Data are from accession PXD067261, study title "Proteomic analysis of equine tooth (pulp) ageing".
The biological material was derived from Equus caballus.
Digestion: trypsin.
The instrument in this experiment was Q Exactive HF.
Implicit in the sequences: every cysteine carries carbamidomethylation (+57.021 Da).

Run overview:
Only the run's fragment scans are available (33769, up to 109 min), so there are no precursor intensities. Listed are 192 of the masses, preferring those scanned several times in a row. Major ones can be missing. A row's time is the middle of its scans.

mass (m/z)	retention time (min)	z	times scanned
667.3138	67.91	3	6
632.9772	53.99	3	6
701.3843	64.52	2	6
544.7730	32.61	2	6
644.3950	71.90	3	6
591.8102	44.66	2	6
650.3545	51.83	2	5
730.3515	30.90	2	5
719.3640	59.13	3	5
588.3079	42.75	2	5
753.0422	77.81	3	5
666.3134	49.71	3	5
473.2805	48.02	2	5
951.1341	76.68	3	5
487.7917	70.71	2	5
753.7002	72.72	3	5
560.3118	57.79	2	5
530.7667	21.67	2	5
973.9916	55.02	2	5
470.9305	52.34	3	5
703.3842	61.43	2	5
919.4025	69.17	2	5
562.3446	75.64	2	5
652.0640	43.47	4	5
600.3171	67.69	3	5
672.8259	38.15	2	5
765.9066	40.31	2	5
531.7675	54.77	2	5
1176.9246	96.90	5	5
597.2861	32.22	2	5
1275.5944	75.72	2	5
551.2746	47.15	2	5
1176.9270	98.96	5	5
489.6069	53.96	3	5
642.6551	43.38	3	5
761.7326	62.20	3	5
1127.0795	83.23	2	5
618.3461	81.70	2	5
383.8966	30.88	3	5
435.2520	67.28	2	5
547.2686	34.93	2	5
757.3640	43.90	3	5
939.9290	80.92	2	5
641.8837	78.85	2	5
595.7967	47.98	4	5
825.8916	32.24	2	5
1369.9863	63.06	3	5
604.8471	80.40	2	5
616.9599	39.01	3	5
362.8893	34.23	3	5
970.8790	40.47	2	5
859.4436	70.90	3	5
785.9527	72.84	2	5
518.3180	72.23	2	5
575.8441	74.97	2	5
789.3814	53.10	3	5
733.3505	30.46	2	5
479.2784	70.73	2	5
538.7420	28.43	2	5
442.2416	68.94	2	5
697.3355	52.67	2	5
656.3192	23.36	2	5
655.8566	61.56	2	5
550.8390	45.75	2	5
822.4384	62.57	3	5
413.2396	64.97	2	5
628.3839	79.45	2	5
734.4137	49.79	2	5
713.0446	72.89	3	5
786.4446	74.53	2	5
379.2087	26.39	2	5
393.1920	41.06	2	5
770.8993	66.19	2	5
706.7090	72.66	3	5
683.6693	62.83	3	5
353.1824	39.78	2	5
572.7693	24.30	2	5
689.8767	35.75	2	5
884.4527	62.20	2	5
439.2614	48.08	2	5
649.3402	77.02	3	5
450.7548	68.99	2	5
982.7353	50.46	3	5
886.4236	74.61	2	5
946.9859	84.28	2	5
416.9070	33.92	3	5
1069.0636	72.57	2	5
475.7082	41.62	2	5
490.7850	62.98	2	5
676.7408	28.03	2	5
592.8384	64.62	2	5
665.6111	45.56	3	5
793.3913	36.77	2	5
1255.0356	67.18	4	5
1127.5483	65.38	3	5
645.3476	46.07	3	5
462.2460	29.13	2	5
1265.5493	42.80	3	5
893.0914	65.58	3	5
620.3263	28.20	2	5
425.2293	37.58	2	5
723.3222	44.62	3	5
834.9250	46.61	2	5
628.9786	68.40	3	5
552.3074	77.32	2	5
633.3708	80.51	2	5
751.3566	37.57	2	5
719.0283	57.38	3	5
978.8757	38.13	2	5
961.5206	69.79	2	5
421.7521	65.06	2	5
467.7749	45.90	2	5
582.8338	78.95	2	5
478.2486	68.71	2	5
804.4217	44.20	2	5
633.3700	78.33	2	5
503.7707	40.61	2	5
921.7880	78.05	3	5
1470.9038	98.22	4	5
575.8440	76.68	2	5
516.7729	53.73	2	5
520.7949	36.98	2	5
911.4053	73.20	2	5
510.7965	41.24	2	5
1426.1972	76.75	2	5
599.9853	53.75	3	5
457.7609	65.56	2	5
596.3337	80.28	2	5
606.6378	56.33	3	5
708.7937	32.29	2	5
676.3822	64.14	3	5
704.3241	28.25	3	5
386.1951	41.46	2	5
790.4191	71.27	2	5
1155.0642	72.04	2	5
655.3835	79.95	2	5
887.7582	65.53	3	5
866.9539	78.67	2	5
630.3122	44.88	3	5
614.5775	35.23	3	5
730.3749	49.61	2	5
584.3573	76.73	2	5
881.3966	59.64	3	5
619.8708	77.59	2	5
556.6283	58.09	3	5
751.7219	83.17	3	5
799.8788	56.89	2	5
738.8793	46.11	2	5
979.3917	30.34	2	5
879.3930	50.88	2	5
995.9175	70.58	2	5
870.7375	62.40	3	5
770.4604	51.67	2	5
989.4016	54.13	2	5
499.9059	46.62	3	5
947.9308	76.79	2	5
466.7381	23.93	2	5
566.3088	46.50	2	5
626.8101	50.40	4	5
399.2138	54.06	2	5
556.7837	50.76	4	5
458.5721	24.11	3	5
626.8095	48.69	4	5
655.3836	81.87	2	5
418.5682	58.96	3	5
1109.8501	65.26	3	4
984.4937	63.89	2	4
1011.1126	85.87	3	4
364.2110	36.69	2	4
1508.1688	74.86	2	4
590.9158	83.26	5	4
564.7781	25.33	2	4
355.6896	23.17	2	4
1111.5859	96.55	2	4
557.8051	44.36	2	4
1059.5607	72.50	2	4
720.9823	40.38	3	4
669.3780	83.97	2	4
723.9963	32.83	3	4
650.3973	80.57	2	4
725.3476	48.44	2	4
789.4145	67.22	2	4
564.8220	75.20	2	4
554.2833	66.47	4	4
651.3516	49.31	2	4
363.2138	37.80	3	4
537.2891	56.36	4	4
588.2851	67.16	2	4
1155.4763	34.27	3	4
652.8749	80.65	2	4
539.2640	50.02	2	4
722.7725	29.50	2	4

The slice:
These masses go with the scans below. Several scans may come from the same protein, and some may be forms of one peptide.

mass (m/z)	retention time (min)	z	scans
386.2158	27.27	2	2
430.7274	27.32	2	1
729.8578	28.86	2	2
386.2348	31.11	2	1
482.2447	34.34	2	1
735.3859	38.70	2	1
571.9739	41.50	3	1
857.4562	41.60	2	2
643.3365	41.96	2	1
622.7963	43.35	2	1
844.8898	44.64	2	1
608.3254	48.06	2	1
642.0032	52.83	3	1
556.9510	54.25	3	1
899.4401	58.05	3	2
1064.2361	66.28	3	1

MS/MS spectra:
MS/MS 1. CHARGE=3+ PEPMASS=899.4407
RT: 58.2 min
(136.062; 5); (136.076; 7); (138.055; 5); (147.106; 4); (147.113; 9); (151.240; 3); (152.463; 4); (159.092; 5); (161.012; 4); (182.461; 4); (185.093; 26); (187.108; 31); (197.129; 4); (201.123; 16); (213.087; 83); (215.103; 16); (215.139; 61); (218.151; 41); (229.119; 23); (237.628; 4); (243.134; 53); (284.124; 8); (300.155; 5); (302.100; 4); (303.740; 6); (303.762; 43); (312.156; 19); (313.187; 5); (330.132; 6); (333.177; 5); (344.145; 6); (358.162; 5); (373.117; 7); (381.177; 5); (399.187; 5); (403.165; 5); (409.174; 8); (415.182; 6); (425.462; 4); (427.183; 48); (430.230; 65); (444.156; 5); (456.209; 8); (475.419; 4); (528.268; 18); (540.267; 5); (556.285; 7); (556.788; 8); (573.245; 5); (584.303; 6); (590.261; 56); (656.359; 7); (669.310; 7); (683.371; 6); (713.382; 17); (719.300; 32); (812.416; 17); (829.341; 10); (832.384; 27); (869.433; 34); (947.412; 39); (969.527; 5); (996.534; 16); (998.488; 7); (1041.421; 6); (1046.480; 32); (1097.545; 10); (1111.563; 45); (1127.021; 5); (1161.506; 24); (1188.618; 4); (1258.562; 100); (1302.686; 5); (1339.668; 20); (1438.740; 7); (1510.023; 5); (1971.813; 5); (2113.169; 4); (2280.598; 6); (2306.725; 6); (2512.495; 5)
Sequence: LEGDLKGPSVDVEVPDVDLECPDAK
Match confidence: high, 99%
Protein: AHNAK nucleoprotein (AHNAK, A0A3Q2HJF2)
Peak identities: y1 (147.113), int. PS (185.093), int. SV (187.108), int. VP (197.129), y2-NH3 (201.123), int. PD (213.087), int. VD (215.103), a2 (215.139), y2 (218.151), int. DL (229.119), b2 (243.134), int. PDA (284.124), b3 (300.155), int. EGD (302.100), int. VPD (312.156), int. DVD (330.132), y3 (333.177), int. DVE (344.145), int. DLE (358.162), int. CPD (373.117), int. PSVD (399.187), int. LEC (403.165), b4 (415.182), int. PDVD (427.183), y4 (430.230), int. CPDA (444.156), b5 (528.268), int. PDVDL (540.267), b11^2 (556.285), b11^2 M+1 (556.788), y5 (590.261), b6 (656.359), int. PDVDLE (669.310), b7 (713.382), y6 (719.300), y7 (832.384), y8 (947.412), b10 (996.534), y9 (1046.480), b11 (1111.563), y10 (1161.506), y11 (1258.562), b13 (1339.668), b14 (1438.740)

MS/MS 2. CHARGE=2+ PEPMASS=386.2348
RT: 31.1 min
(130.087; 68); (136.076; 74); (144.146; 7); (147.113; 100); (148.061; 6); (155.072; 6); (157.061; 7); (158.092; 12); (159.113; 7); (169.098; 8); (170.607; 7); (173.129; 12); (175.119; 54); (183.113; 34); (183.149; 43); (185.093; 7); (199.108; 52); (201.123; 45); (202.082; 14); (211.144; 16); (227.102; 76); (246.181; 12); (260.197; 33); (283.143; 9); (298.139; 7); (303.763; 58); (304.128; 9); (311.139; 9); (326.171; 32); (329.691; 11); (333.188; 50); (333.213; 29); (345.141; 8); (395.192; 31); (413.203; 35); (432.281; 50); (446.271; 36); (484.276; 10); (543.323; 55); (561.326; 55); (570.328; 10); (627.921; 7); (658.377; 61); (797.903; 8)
Sequence: LPEVSVK
Match confidence: high, 99%
Protein: AHNAK nucleoprotein (AHNAK, A0A3Q2HJF2)
Peak identities: y1-NH3 (130.087), y1 (147.113), a2 (183.149), b2 (211.144), y2 (246.181), y6^2 (329.691), y3 (333.213), int. PEVS (413.203), y4 (432.281), y5 (561.326), y6 (658.377)
Likely interfering peptide: LDPITGR, charge 2, m/z 386.22; its peaks: y1 (175.119), b3 (326.171), y3 (333.188), y4 (446.271), y5 (543.323)

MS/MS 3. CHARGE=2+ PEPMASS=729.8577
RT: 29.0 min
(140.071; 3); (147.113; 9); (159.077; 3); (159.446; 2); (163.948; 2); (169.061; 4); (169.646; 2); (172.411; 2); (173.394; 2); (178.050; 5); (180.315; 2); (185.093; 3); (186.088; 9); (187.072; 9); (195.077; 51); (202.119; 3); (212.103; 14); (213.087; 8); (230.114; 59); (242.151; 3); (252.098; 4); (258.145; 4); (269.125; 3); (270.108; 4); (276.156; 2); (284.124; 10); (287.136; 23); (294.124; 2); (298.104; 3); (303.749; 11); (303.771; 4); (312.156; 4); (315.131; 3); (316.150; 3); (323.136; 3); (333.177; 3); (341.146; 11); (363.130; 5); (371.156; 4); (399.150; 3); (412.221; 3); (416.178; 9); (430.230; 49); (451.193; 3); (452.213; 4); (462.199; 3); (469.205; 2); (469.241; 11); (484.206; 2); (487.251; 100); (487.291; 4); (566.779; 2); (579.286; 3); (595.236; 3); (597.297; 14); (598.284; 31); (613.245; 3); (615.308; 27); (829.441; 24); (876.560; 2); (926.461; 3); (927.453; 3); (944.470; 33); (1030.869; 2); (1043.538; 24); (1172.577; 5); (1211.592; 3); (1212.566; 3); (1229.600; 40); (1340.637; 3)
Sequence: TQGEVDTIQGPGEK
Match confidence: high, 99%
Protein: Dentin sialophosphoprotein (DSPP, F7BYK3)
Peak identities: y1 (147.113), int. GE-CO (159.077), int. GE-H2O (169.061), int. QG (186.088), int. GE (187.072), a2 (202.119), b2-H2O (212.103), b2-NH3 (213.087), b2 (230.114), int. IQ (242.151), y2-H2O (258.145), b3-H2O (269.125), b3-NH3 (270.108), y2 (276.156), int. PGE (284.124), b3 (287.136), int. QGE (315.131), y3-NH3 (316.150), y3 (333.177), int. GPGE (341.146), b4-NH3 (399.150), y4-H2O (412.221), b4 (416.178), y4 (430.230), y5-H2O (469.241), y5 (487.251), y6-H2O (597.297), y6-NH3 (598.284), b6-NH3 (613.245), y6 (615.308), y8 (829.441), y9-H2O (926.461), y9 (944.470), y10 (1043.538), y11 (1172.577), y12-H2O (1211.592), y12-NH3 (1212.566), y12 (1229.600), y13-NH3 (1340.637)

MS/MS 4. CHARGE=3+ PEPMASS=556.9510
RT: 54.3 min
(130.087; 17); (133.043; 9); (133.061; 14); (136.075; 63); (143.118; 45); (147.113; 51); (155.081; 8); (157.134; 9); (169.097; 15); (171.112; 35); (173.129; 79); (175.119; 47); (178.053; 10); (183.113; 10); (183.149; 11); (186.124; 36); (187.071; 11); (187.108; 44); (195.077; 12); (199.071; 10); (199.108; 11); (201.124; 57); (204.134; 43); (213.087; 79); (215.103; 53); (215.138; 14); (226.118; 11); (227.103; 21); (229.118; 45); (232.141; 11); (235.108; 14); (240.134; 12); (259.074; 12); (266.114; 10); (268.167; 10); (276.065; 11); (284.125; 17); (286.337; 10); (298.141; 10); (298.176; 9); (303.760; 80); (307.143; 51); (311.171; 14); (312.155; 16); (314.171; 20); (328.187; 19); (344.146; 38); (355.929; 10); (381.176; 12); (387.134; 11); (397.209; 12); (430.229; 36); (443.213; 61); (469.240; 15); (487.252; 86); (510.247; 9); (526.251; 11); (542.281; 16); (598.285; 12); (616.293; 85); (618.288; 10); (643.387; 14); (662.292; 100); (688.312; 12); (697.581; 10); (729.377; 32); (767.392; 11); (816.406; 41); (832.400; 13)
Sequence: VDVEVPDVSIEGPEGK
Match confidence: high, 99%
Protein: AHNAK nucleoprotein (AHNAK, A0A3Q2HJF2)
Peak identities: y1-NH3 (130.087), y1 (147.113), y2-H2O (186.124), a2 (187.108), y2 (204.134), b2 (215.103), int. EGP-H2O (266.114), int. EGP (284.125), int. VPD (312.155), b3 (314.171), int. VEV (328.187), int. DVE (344.146), int. IEGP (397.209), y4 (430.229), b4 (443.213), y5-H2O (469.240), y5 (487.252), b5 (542.281), y6-H2O (598.285), y6 (616.293), y7 (729.377), y8 (816.406)

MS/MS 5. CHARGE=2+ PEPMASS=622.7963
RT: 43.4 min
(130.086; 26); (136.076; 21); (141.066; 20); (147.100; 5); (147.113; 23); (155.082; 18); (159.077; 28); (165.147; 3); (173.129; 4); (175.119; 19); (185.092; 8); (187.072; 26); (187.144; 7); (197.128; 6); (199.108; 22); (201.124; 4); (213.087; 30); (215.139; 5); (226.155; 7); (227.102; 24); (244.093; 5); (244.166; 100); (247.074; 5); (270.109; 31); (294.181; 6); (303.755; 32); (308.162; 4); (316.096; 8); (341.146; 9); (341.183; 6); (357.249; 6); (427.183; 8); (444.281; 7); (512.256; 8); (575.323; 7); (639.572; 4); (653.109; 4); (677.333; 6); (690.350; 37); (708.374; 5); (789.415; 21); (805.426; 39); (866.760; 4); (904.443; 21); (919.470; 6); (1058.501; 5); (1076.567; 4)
Sequence: GEGPDVDMSLPK
Match confidence: high, 99%
Protein: AHNAK nucleoprotein (AHNAK, A0A3Q2HJF2)
Peak identities: y1-NH3 (130.086), y1 (147.113), int. GP (155.082), a2 (159.077), int. SL-CO (173.129), int. PD-CO (185.092), b2 (187.072), int. SL (201.124), int. PD (213.087), y2-H2O (226.155), b3 (244.093), y2 (244.166), int. DM (247.074), int. GPD (270.109), b4 (341.146), y3 (357.249), int. PDVD (427.183), y4 (444.281), y5 (575.323), y6 (690.350), y7 (789.415), y8 (904.443)

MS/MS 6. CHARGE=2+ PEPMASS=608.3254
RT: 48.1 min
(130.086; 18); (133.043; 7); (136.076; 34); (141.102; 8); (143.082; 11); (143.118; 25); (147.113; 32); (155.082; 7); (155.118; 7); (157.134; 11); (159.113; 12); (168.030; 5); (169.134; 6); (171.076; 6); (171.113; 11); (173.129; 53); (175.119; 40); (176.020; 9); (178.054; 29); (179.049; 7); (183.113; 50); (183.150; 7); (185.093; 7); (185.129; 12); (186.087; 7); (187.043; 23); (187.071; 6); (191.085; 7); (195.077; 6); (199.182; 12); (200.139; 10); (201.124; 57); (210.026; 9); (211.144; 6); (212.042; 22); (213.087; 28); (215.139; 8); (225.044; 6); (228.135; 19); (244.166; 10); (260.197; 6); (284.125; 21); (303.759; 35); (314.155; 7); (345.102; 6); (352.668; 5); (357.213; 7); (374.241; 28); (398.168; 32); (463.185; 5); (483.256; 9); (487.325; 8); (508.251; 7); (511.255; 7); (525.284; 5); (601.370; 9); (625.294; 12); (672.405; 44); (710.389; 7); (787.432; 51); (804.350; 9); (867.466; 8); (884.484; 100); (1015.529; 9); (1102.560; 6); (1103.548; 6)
Sequence: ISMPDANLNLK
Match confidence: high, 99%
Protein: AHNAK nucleoprotein (AHNAK, A0A3Q2HJF2)
Peak identities: y1-NH3 (130.086), y1 (147.113), a2 (173.129), b2-H2O (183.113), int. PD-CO (185.093), int. AN (186.087), int. DA (187.071), int. NL-CO (200.139), b2 (201.124), int. PD (213.087), int. NL (228.135), y2 (260.197), int. PDA (284.125), b3-H2O (314.155), y3-NH3 (357.213), y3 (374.241), int. PDAN (398.168), y4 (487.325), int. PDANL (511.255), y5 (601.370), int. PDANLN (625.294), y6 (672.405), y7 (787.432), y8-NH3 (867.466), y8 (884.484), y9 (1015.529), y10 (1102.560)

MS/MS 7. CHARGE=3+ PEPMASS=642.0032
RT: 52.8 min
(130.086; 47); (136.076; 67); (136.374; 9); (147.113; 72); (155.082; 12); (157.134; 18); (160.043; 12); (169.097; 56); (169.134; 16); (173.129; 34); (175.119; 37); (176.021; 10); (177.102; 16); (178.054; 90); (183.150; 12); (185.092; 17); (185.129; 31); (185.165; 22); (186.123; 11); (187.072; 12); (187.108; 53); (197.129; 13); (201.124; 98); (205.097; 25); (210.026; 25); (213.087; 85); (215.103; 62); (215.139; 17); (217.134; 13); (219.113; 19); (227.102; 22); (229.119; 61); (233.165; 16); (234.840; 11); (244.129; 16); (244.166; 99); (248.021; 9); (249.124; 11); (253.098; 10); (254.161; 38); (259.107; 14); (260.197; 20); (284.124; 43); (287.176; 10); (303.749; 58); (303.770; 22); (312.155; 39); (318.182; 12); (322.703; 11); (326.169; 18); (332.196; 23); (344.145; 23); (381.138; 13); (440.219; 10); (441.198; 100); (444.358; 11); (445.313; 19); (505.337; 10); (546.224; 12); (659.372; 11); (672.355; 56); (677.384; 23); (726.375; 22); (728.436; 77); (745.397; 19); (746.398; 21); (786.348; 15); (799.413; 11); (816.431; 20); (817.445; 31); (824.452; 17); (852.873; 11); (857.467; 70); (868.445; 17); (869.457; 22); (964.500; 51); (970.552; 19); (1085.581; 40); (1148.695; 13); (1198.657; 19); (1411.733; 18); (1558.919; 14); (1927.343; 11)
Sequence: VDIDAPDLDIEGPEGKLK
Match confidence: high, 99%
Protein: AHNAK nucleoprotein (AHNAK, A0A3Q2HJF2)
Peak identities: y1-NH3 (130.086), y1 (147.113), a2 (187.108), b2 (215.103), y2 (260.197), int. DAP (284.124), int. PDL (326.169), int. DID (344.145), int. PDLD (441.198), y4 (445.313), y7 (728.436), y8 (857.467), y9 (970.552), y10 (1085.581), y11 (1198.657)

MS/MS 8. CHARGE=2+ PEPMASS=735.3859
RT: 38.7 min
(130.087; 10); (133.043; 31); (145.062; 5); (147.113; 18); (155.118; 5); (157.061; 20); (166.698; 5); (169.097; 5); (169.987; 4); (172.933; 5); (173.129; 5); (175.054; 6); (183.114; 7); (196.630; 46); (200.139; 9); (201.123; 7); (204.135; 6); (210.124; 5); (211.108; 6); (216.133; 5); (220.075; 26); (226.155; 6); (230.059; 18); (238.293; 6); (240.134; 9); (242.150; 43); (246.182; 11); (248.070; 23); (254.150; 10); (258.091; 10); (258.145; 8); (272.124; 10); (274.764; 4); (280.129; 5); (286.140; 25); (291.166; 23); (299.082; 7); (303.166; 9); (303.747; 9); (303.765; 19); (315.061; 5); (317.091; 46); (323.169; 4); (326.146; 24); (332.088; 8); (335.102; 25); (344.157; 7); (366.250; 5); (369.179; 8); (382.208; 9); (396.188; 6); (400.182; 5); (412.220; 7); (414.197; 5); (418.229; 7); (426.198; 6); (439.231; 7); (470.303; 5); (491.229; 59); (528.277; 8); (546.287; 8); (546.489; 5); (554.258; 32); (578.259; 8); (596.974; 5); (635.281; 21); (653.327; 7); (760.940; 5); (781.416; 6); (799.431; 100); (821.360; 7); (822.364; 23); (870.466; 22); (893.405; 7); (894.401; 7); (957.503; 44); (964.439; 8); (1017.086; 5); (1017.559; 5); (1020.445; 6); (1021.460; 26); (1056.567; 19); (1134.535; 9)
Sequence: GDIQVSAPGVQGDVK
Match confidence: high, 99%
Protein: AHNAK nucleoprotein (AHNAK, A0A3Q2HJF2)
Peak identities: y1-NH3 (130.087), a2 (145.062), y1 (147.113), y2 (246.182), int. PGV (254.150), a3 (258.145), int. GDV (272.124), b3 (286.140), int. PGVQ (382.208), b4-H2O (396.188), int. VQGD (400.182), b4 (414.197), y4 (418.229), int. PGVQG (439.231), y5-H2O (528.277), y5 (546.287), int. PGVQGD (554.258), b7-H2O (653.327), y8-H2O (781.416), y8 (799.431), y9 (870.466), y10 (957.503), y11 (1056.567)

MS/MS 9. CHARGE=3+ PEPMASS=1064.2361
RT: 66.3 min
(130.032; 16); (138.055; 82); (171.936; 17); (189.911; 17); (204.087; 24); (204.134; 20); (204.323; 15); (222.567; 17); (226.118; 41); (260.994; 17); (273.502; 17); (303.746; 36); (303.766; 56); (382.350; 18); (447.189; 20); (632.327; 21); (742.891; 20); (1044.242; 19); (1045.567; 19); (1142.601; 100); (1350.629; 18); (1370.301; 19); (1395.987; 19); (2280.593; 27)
Sequence: DSKPGLAIGGNIQAPQLEVSAPSLNVEGIEGK picked at isotope +2
Match confidence: low, 60%
Protein: AHNAK nucleoprotein (AHNAK, A0A3Q2HJF2), if the peptide is right
Peak identities: y2 (204.134), y6 (632.327), y10 (1045.567), y11 (1142.601)

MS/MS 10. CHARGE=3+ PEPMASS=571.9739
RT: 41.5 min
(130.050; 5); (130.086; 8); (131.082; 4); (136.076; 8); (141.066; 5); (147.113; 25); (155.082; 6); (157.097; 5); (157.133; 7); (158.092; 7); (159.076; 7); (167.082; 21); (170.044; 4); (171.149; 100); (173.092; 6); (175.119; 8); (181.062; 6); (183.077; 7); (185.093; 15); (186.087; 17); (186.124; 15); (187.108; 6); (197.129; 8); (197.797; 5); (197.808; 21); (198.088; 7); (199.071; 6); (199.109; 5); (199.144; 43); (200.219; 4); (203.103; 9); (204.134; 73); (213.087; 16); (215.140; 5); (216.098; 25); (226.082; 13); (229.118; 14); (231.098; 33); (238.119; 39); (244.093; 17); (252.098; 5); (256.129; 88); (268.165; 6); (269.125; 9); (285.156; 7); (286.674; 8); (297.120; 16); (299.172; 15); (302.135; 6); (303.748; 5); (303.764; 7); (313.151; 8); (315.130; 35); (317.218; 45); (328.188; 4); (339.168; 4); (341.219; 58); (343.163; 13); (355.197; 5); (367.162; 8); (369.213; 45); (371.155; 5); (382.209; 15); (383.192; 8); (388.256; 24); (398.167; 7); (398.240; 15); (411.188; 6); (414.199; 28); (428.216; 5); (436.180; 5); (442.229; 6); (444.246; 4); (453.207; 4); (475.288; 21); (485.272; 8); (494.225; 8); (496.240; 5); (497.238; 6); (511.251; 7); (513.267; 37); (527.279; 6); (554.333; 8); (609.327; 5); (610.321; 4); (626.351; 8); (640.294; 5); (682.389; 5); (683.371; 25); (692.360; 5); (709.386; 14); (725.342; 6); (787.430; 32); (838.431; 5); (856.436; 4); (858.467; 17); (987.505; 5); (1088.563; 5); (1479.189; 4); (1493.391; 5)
Sequence: VVENALTEASQPSAIGK
Match confidence: high, 99%
Protein: Dentin sialophosphoprotein (DSPP, F7BYK3)
Peak identities: y1-NH3 (130.086), y1 (147.113), a2 (171.149), y2-H2O (186.124), y2-NH3 (187.108), b2 (199.144), y2 (204.134), int. PSA-H2O (238.119), int. PSA (256.129), y6^2 (286.674), int. ENA-H2O (297.120), int. NAL (299.172), int. TEA (302.135), int. SQP (313.151), int. ENA (315.130), y3 (317.218), b3 (328.188), int. VEN (343.163), int. PSAI (369.213), y4 (388.256), int. VENA (414.199), int. ENAL (428.216), b4 (442.229), y5 (475.288), a5 (485.272), b5-NH3 (496.240), b5 (513.267), y6-H2O (554.333), b6-NH3 (609.327), b6 (626.351), y7-H2O (682.389), y7-NH3 (683.371), b7-H2O (709.386), y8 (787.430), b8-H2O (838.431), b8 (856.436), y9 (858.467), y10 (987.505), y11 (1088.563)

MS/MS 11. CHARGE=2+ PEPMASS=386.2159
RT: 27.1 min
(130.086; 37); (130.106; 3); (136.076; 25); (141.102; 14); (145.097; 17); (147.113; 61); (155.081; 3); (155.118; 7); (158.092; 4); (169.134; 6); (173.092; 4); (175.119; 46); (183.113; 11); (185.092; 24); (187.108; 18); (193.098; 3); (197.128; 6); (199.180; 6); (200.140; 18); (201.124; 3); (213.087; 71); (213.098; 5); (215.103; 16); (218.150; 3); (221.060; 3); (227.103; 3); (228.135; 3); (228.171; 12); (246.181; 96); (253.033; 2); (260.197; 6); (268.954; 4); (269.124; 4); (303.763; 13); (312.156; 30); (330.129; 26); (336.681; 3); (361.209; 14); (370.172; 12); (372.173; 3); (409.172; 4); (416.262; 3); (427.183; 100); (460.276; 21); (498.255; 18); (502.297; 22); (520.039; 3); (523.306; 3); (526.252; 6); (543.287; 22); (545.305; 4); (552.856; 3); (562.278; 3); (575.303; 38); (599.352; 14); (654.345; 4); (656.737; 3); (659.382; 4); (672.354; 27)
Sequence: VPDVDVK
Match confidence: high, 99%
Protein: AHNAK nucleoprotein (AHNAK, A0A3Q2HJF2)
Peak identities: y1-NH3 (130.086), y1 (147.113), a2 (169.134), b2 (197.128), y2-H2O (228.171), y2 (246.181), b3 (312.156), int. DVD (330.129), y6^2 (336.681), y3 (361.209), int. PDVD (427.183), y4 (460.276), a5 (498.255), b5 (526.252), y5 (575.303), y6-H2O (654.345), y6 (672.354)

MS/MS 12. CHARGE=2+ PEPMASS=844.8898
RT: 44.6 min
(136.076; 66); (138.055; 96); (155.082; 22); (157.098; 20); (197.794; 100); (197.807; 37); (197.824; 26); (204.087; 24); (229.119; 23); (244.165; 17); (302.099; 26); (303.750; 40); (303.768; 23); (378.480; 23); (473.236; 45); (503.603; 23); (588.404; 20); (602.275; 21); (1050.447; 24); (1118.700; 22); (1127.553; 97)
Sequence: LDADM[+15.9949]PDVTLEGPDGK
Match confidence: fairly high, 90%
Protein: AHNAK nucleoprotein (AHNAK, A0A3Q2HJF2)
Peak identities: b2 (229.119), int. DAD (302.099), y5 (473.236), y6 (602.275), y11 (1127.553)

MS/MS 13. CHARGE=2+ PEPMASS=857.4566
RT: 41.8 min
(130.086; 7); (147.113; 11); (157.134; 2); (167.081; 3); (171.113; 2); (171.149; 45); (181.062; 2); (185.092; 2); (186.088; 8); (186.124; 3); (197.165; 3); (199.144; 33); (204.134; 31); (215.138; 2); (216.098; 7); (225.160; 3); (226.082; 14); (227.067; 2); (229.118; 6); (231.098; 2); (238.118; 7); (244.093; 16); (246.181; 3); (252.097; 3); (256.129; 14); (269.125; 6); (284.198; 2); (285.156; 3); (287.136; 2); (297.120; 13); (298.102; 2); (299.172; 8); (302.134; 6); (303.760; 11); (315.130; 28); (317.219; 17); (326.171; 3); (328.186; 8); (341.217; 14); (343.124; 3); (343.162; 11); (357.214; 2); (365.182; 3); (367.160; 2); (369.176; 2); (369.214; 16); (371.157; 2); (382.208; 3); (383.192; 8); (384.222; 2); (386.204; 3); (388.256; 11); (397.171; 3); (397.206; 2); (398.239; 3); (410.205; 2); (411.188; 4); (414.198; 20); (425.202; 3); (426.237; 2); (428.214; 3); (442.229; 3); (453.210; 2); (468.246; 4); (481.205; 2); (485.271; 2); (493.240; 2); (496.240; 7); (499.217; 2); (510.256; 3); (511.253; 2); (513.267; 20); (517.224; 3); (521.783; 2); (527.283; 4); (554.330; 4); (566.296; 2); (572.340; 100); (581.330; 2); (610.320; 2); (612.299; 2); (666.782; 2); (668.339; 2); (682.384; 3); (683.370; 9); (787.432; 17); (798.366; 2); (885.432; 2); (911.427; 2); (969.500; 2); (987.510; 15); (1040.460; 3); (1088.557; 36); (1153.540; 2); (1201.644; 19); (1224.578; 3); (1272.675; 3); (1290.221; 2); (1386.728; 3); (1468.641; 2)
Same neutral mass as scan 10, in a different charge state and at about the same time. Shared peaks include that scan's b5, y1, y2, y3, y4, y8, y10 and y11.
Sequence: VVENALTEASQPSAIGK
Match confidence: high, 99%
Protein: Dentin sialophosphoprotein (DSPP, F7BYK3)
Peak identities: y1-NH3 (130.086), y1 (147.113), int. PS-H2O (167.081), int. IG (171.113), a2 (171.149), int. PS (185.092), int. NA (186.088), y2-H2O (186.124), b2 (199.144), y2 (204.134), int. LT (215.138), int. SQ (216.098), int. EN-H2O (226.082), int. VE (229.118), int. TE (231.098), int. PSA-H2O (238.118), int. EN (244.093), int. PSA (256.129), int. ASQ-H2O (269.125), int. ASQ (287.136), int. ENA-H2O (297.120), int. NAL (299.172), int. TEA (302.134), int. ENA (315.130), y3 (317.219), b3 (328.186), int. VEN (343.162), int. PSAI (369.214), y4 (388.256), int. VENA (414.198), b4-NH3 (425.202), int. PSAIG (426.237), int. ENAL (428.214), b4 (442.229), a5 (485.271), b5-NH3 (496.240), b5 (513.267), y6-H2O (554.330), y6 (572.340), y7-H2O (682.384), y7-NH3 (683.370), y8 (787.432), y10-H2O (969.500), y10 (987.510), y11 (1088.557), y12 (1201.644), y13 (1272.675), y14 (1386.728)

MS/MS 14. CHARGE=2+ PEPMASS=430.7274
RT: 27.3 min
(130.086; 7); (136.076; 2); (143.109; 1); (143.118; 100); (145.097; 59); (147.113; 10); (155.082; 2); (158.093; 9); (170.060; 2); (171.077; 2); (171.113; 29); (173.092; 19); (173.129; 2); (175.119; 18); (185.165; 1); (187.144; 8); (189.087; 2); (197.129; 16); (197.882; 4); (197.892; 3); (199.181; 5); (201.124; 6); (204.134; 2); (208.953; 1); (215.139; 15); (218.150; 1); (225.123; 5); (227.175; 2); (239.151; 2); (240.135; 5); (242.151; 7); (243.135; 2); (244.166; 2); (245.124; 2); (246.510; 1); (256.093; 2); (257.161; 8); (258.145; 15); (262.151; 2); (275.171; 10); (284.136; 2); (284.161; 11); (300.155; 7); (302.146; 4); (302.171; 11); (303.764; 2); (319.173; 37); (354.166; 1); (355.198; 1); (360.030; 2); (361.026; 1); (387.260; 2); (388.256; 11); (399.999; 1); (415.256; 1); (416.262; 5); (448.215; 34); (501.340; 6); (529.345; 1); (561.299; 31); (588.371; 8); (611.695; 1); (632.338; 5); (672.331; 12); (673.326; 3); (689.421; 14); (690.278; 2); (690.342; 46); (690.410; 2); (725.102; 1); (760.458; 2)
Sequence: GIEIEGSR
Match confidence: high, 99%
Protein: Dentin sialophosphoprotein (DSPP, F7BYK3)
Peak identities: a2 (143.118), y1-NH3 (158.093), b2 (171.113), y1 (175.119), int. IE-CO (215.139), int. IE-H2O (225.123), int. IE (243.135), y2-NH3 (245.124), y2 (262.151), b3 (300.155), y3-NH3 (302.146), y3 (319.173), y4 (448.215), y5 (561.299), y6-H2O (672.331), y6 (690.342)
Likely interfering peptide: TATSLLQK, charge 2, m/z 431.26; its peaks: y1 (147.113), b2 (173.092), y2 (275.171), y3 (388.256), y4 (501.340), y5 (588.371), y6 (689.421), y7 (760.458)

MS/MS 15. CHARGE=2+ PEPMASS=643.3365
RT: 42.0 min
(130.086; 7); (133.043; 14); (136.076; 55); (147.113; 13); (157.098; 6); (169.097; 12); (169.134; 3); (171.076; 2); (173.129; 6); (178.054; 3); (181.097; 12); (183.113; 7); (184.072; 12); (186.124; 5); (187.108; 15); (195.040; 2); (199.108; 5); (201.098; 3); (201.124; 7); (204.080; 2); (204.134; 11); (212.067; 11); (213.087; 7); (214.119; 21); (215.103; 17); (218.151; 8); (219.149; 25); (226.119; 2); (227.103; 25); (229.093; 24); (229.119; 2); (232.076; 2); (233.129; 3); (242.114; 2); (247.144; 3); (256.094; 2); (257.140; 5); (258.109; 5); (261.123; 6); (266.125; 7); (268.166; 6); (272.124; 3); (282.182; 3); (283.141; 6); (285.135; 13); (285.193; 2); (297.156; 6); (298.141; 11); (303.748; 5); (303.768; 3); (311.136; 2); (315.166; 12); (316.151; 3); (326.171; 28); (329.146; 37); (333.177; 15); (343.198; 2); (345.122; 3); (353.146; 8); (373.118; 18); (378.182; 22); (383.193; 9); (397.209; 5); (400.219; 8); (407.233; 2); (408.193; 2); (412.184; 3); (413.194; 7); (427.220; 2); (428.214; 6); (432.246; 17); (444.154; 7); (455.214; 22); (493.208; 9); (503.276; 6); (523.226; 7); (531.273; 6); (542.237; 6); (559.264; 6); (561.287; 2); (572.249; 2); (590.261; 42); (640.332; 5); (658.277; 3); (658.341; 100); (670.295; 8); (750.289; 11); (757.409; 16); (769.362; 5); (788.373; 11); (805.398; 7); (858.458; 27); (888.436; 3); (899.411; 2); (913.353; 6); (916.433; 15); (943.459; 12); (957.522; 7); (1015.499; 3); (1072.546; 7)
Sequence: GGVDVTVPEVEGK
Match confidence: high, 99%
Protein: AHNAK nucleoprotein (AHNAK, A0A3Q2HJF2)
Peak identities: y1-NH3 (130.086), y1 (147.113), a3 (186.124), y2-NH3 (187.108), y2 (204.134), b3 (214.119), int. GVD (272.124), b4-H2O (311.136), y3-H2O (315.166), y3-NH3 (316.151), int. VPE (326.171), b4 (329.146), y3 (333.177), a5 (400.219), int. TVPE (427.220), b5 (428.214), y4 (432.246), int. PEVE (455.214), y5 (561.287), y6-H2O (640.332), y6 (658.341), y7 (757.409), y8 (858.458), y9 (957.522), y10 (1072.546)
Likely interfering peptide: FVFHQEQVYCPDCAK, charge 3, m/z 643.29; its peaks: y2 (218.151), b2 (247.144), y3 (378.182), y4 (493.208), b4 (531.273), y5 (590.261), y6 (750.289), b6 (788.373), y7 (913.353), b7 (916.433), b8 (1015.499)

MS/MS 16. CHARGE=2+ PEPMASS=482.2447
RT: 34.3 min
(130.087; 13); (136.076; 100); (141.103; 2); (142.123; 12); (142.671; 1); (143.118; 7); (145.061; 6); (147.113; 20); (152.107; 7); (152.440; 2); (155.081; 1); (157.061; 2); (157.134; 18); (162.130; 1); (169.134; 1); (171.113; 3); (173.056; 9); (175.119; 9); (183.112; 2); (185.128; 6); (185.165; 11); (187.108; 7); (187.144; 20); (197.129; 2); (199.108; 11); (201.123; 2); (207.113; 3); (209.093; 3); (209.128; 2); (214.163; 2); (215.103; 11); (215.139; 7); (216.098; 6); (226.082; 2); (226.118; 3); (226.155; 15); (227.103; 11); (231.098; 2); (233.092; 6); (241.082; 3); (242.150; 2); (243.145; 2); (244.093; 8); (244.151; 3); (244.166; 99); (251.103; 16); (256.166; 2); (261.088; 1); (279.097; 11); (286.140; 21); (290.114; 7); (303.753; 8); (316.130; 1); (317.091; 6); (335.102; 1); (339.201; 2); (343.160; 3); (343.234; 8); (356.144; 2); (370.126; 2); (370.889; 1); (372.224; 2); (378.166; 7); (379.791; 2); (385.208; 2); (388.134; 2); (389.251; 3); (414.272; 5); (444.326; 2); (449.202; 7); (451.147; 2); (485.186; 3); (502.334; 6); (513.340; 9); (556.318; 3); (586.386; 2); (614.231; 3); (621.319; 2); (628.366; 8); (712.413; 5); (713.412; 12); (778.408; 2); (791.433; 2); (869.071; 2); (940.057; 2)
Sequence: GDYDVAVPK
Match confidence: high, 99%
Protein: AHNAK nucleoprotein (AHNAK, A0A3Q2HJF2)
Peak identities: y1-NH3 (130.087), Y immonium (136.076), int. VA-CO (143.118), a2 (145.061), y1 (147.113), int. VP-CO (169.134), int. VA (171.113), b2 (173.056), int. DV-CO (187.108), int. VP (197.129), int. DV (215.103), y2-H2O (226.155), y2 (244.166), int. DY-CO (251.103), int. DY (279.097), int. DVA (286.140), y3 (343.234), int. YDV (378.166), int. DVAV (385.208), y4 (414.272), int. YDVA (449.202), b4 (451.147), y5 (513.340), y6 (628.366), y7 (791.433)

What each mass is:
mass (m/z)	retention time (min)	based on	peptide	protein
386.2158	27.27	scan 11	VPDVDVK	AHNAK
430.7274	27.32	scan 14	GIEIEGSR	DSPP
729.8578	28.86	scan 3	TQGEVDTIQGPGEK	DSPP
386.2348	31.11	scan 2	LPEVSVK	AHNAK
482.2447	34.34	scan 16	GDYDVAVPK	AHNAK
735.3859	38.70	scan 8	GDIQVSAPGVQGDVK	AHNAK
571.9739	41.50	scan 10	VVENALTEASQPSAIGK	DSPP
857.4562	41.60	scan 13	VVENALTEASQPSAIGK	DSPP
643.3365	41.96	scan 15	GGVDVTVPEVEGK	AHNAK
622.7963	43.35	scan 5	GEGPDVDMSLPK	AHNAK
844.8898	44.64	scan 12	LDADM[+15.9949]PDVTLEGPDGK	AHNAK
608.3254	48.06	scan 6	ISMPDANLNLK	AHNAK
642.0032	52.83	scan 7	VDIDAPDLDIEGPEGKLK	AHNAK
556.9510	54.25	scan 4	VDVEVPDVSIEGPEGK	AHNAK
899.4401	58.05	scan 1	LEGDLKGPSVDVEVPDVDLECPDAK	AHNAK
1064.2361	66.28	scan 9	DSKPGLAIGGNIQAPQLEVSAPSLNVEGIEGK picked at isotope +2 (uncertain)	AHNAK, if the peptide is right

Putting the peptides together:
- Scans 1, 2, 4, 5, 6, 7, 8, 11, 12, 15 and 16: 11 peptides of AHNAK nucleoprotein (AHNAK, A0A3Q2HJF2). These scans cover residues 516-530, 585-597, 643-654, 687-693, 913-928, 1098-1104, 1323-1333, 1467-1475, 1748-1765, 1878-1902 and 2347-2362 of its 5885 residues. Scan 9 may belong here too.
- Scans 3, 10, 13 and 14: 3 peptides of Dentin sialophosphoprotein (DSPP, F7BYK3). These scans cover residues 326-342, 347-354 and 389-402 of its 1110 residues.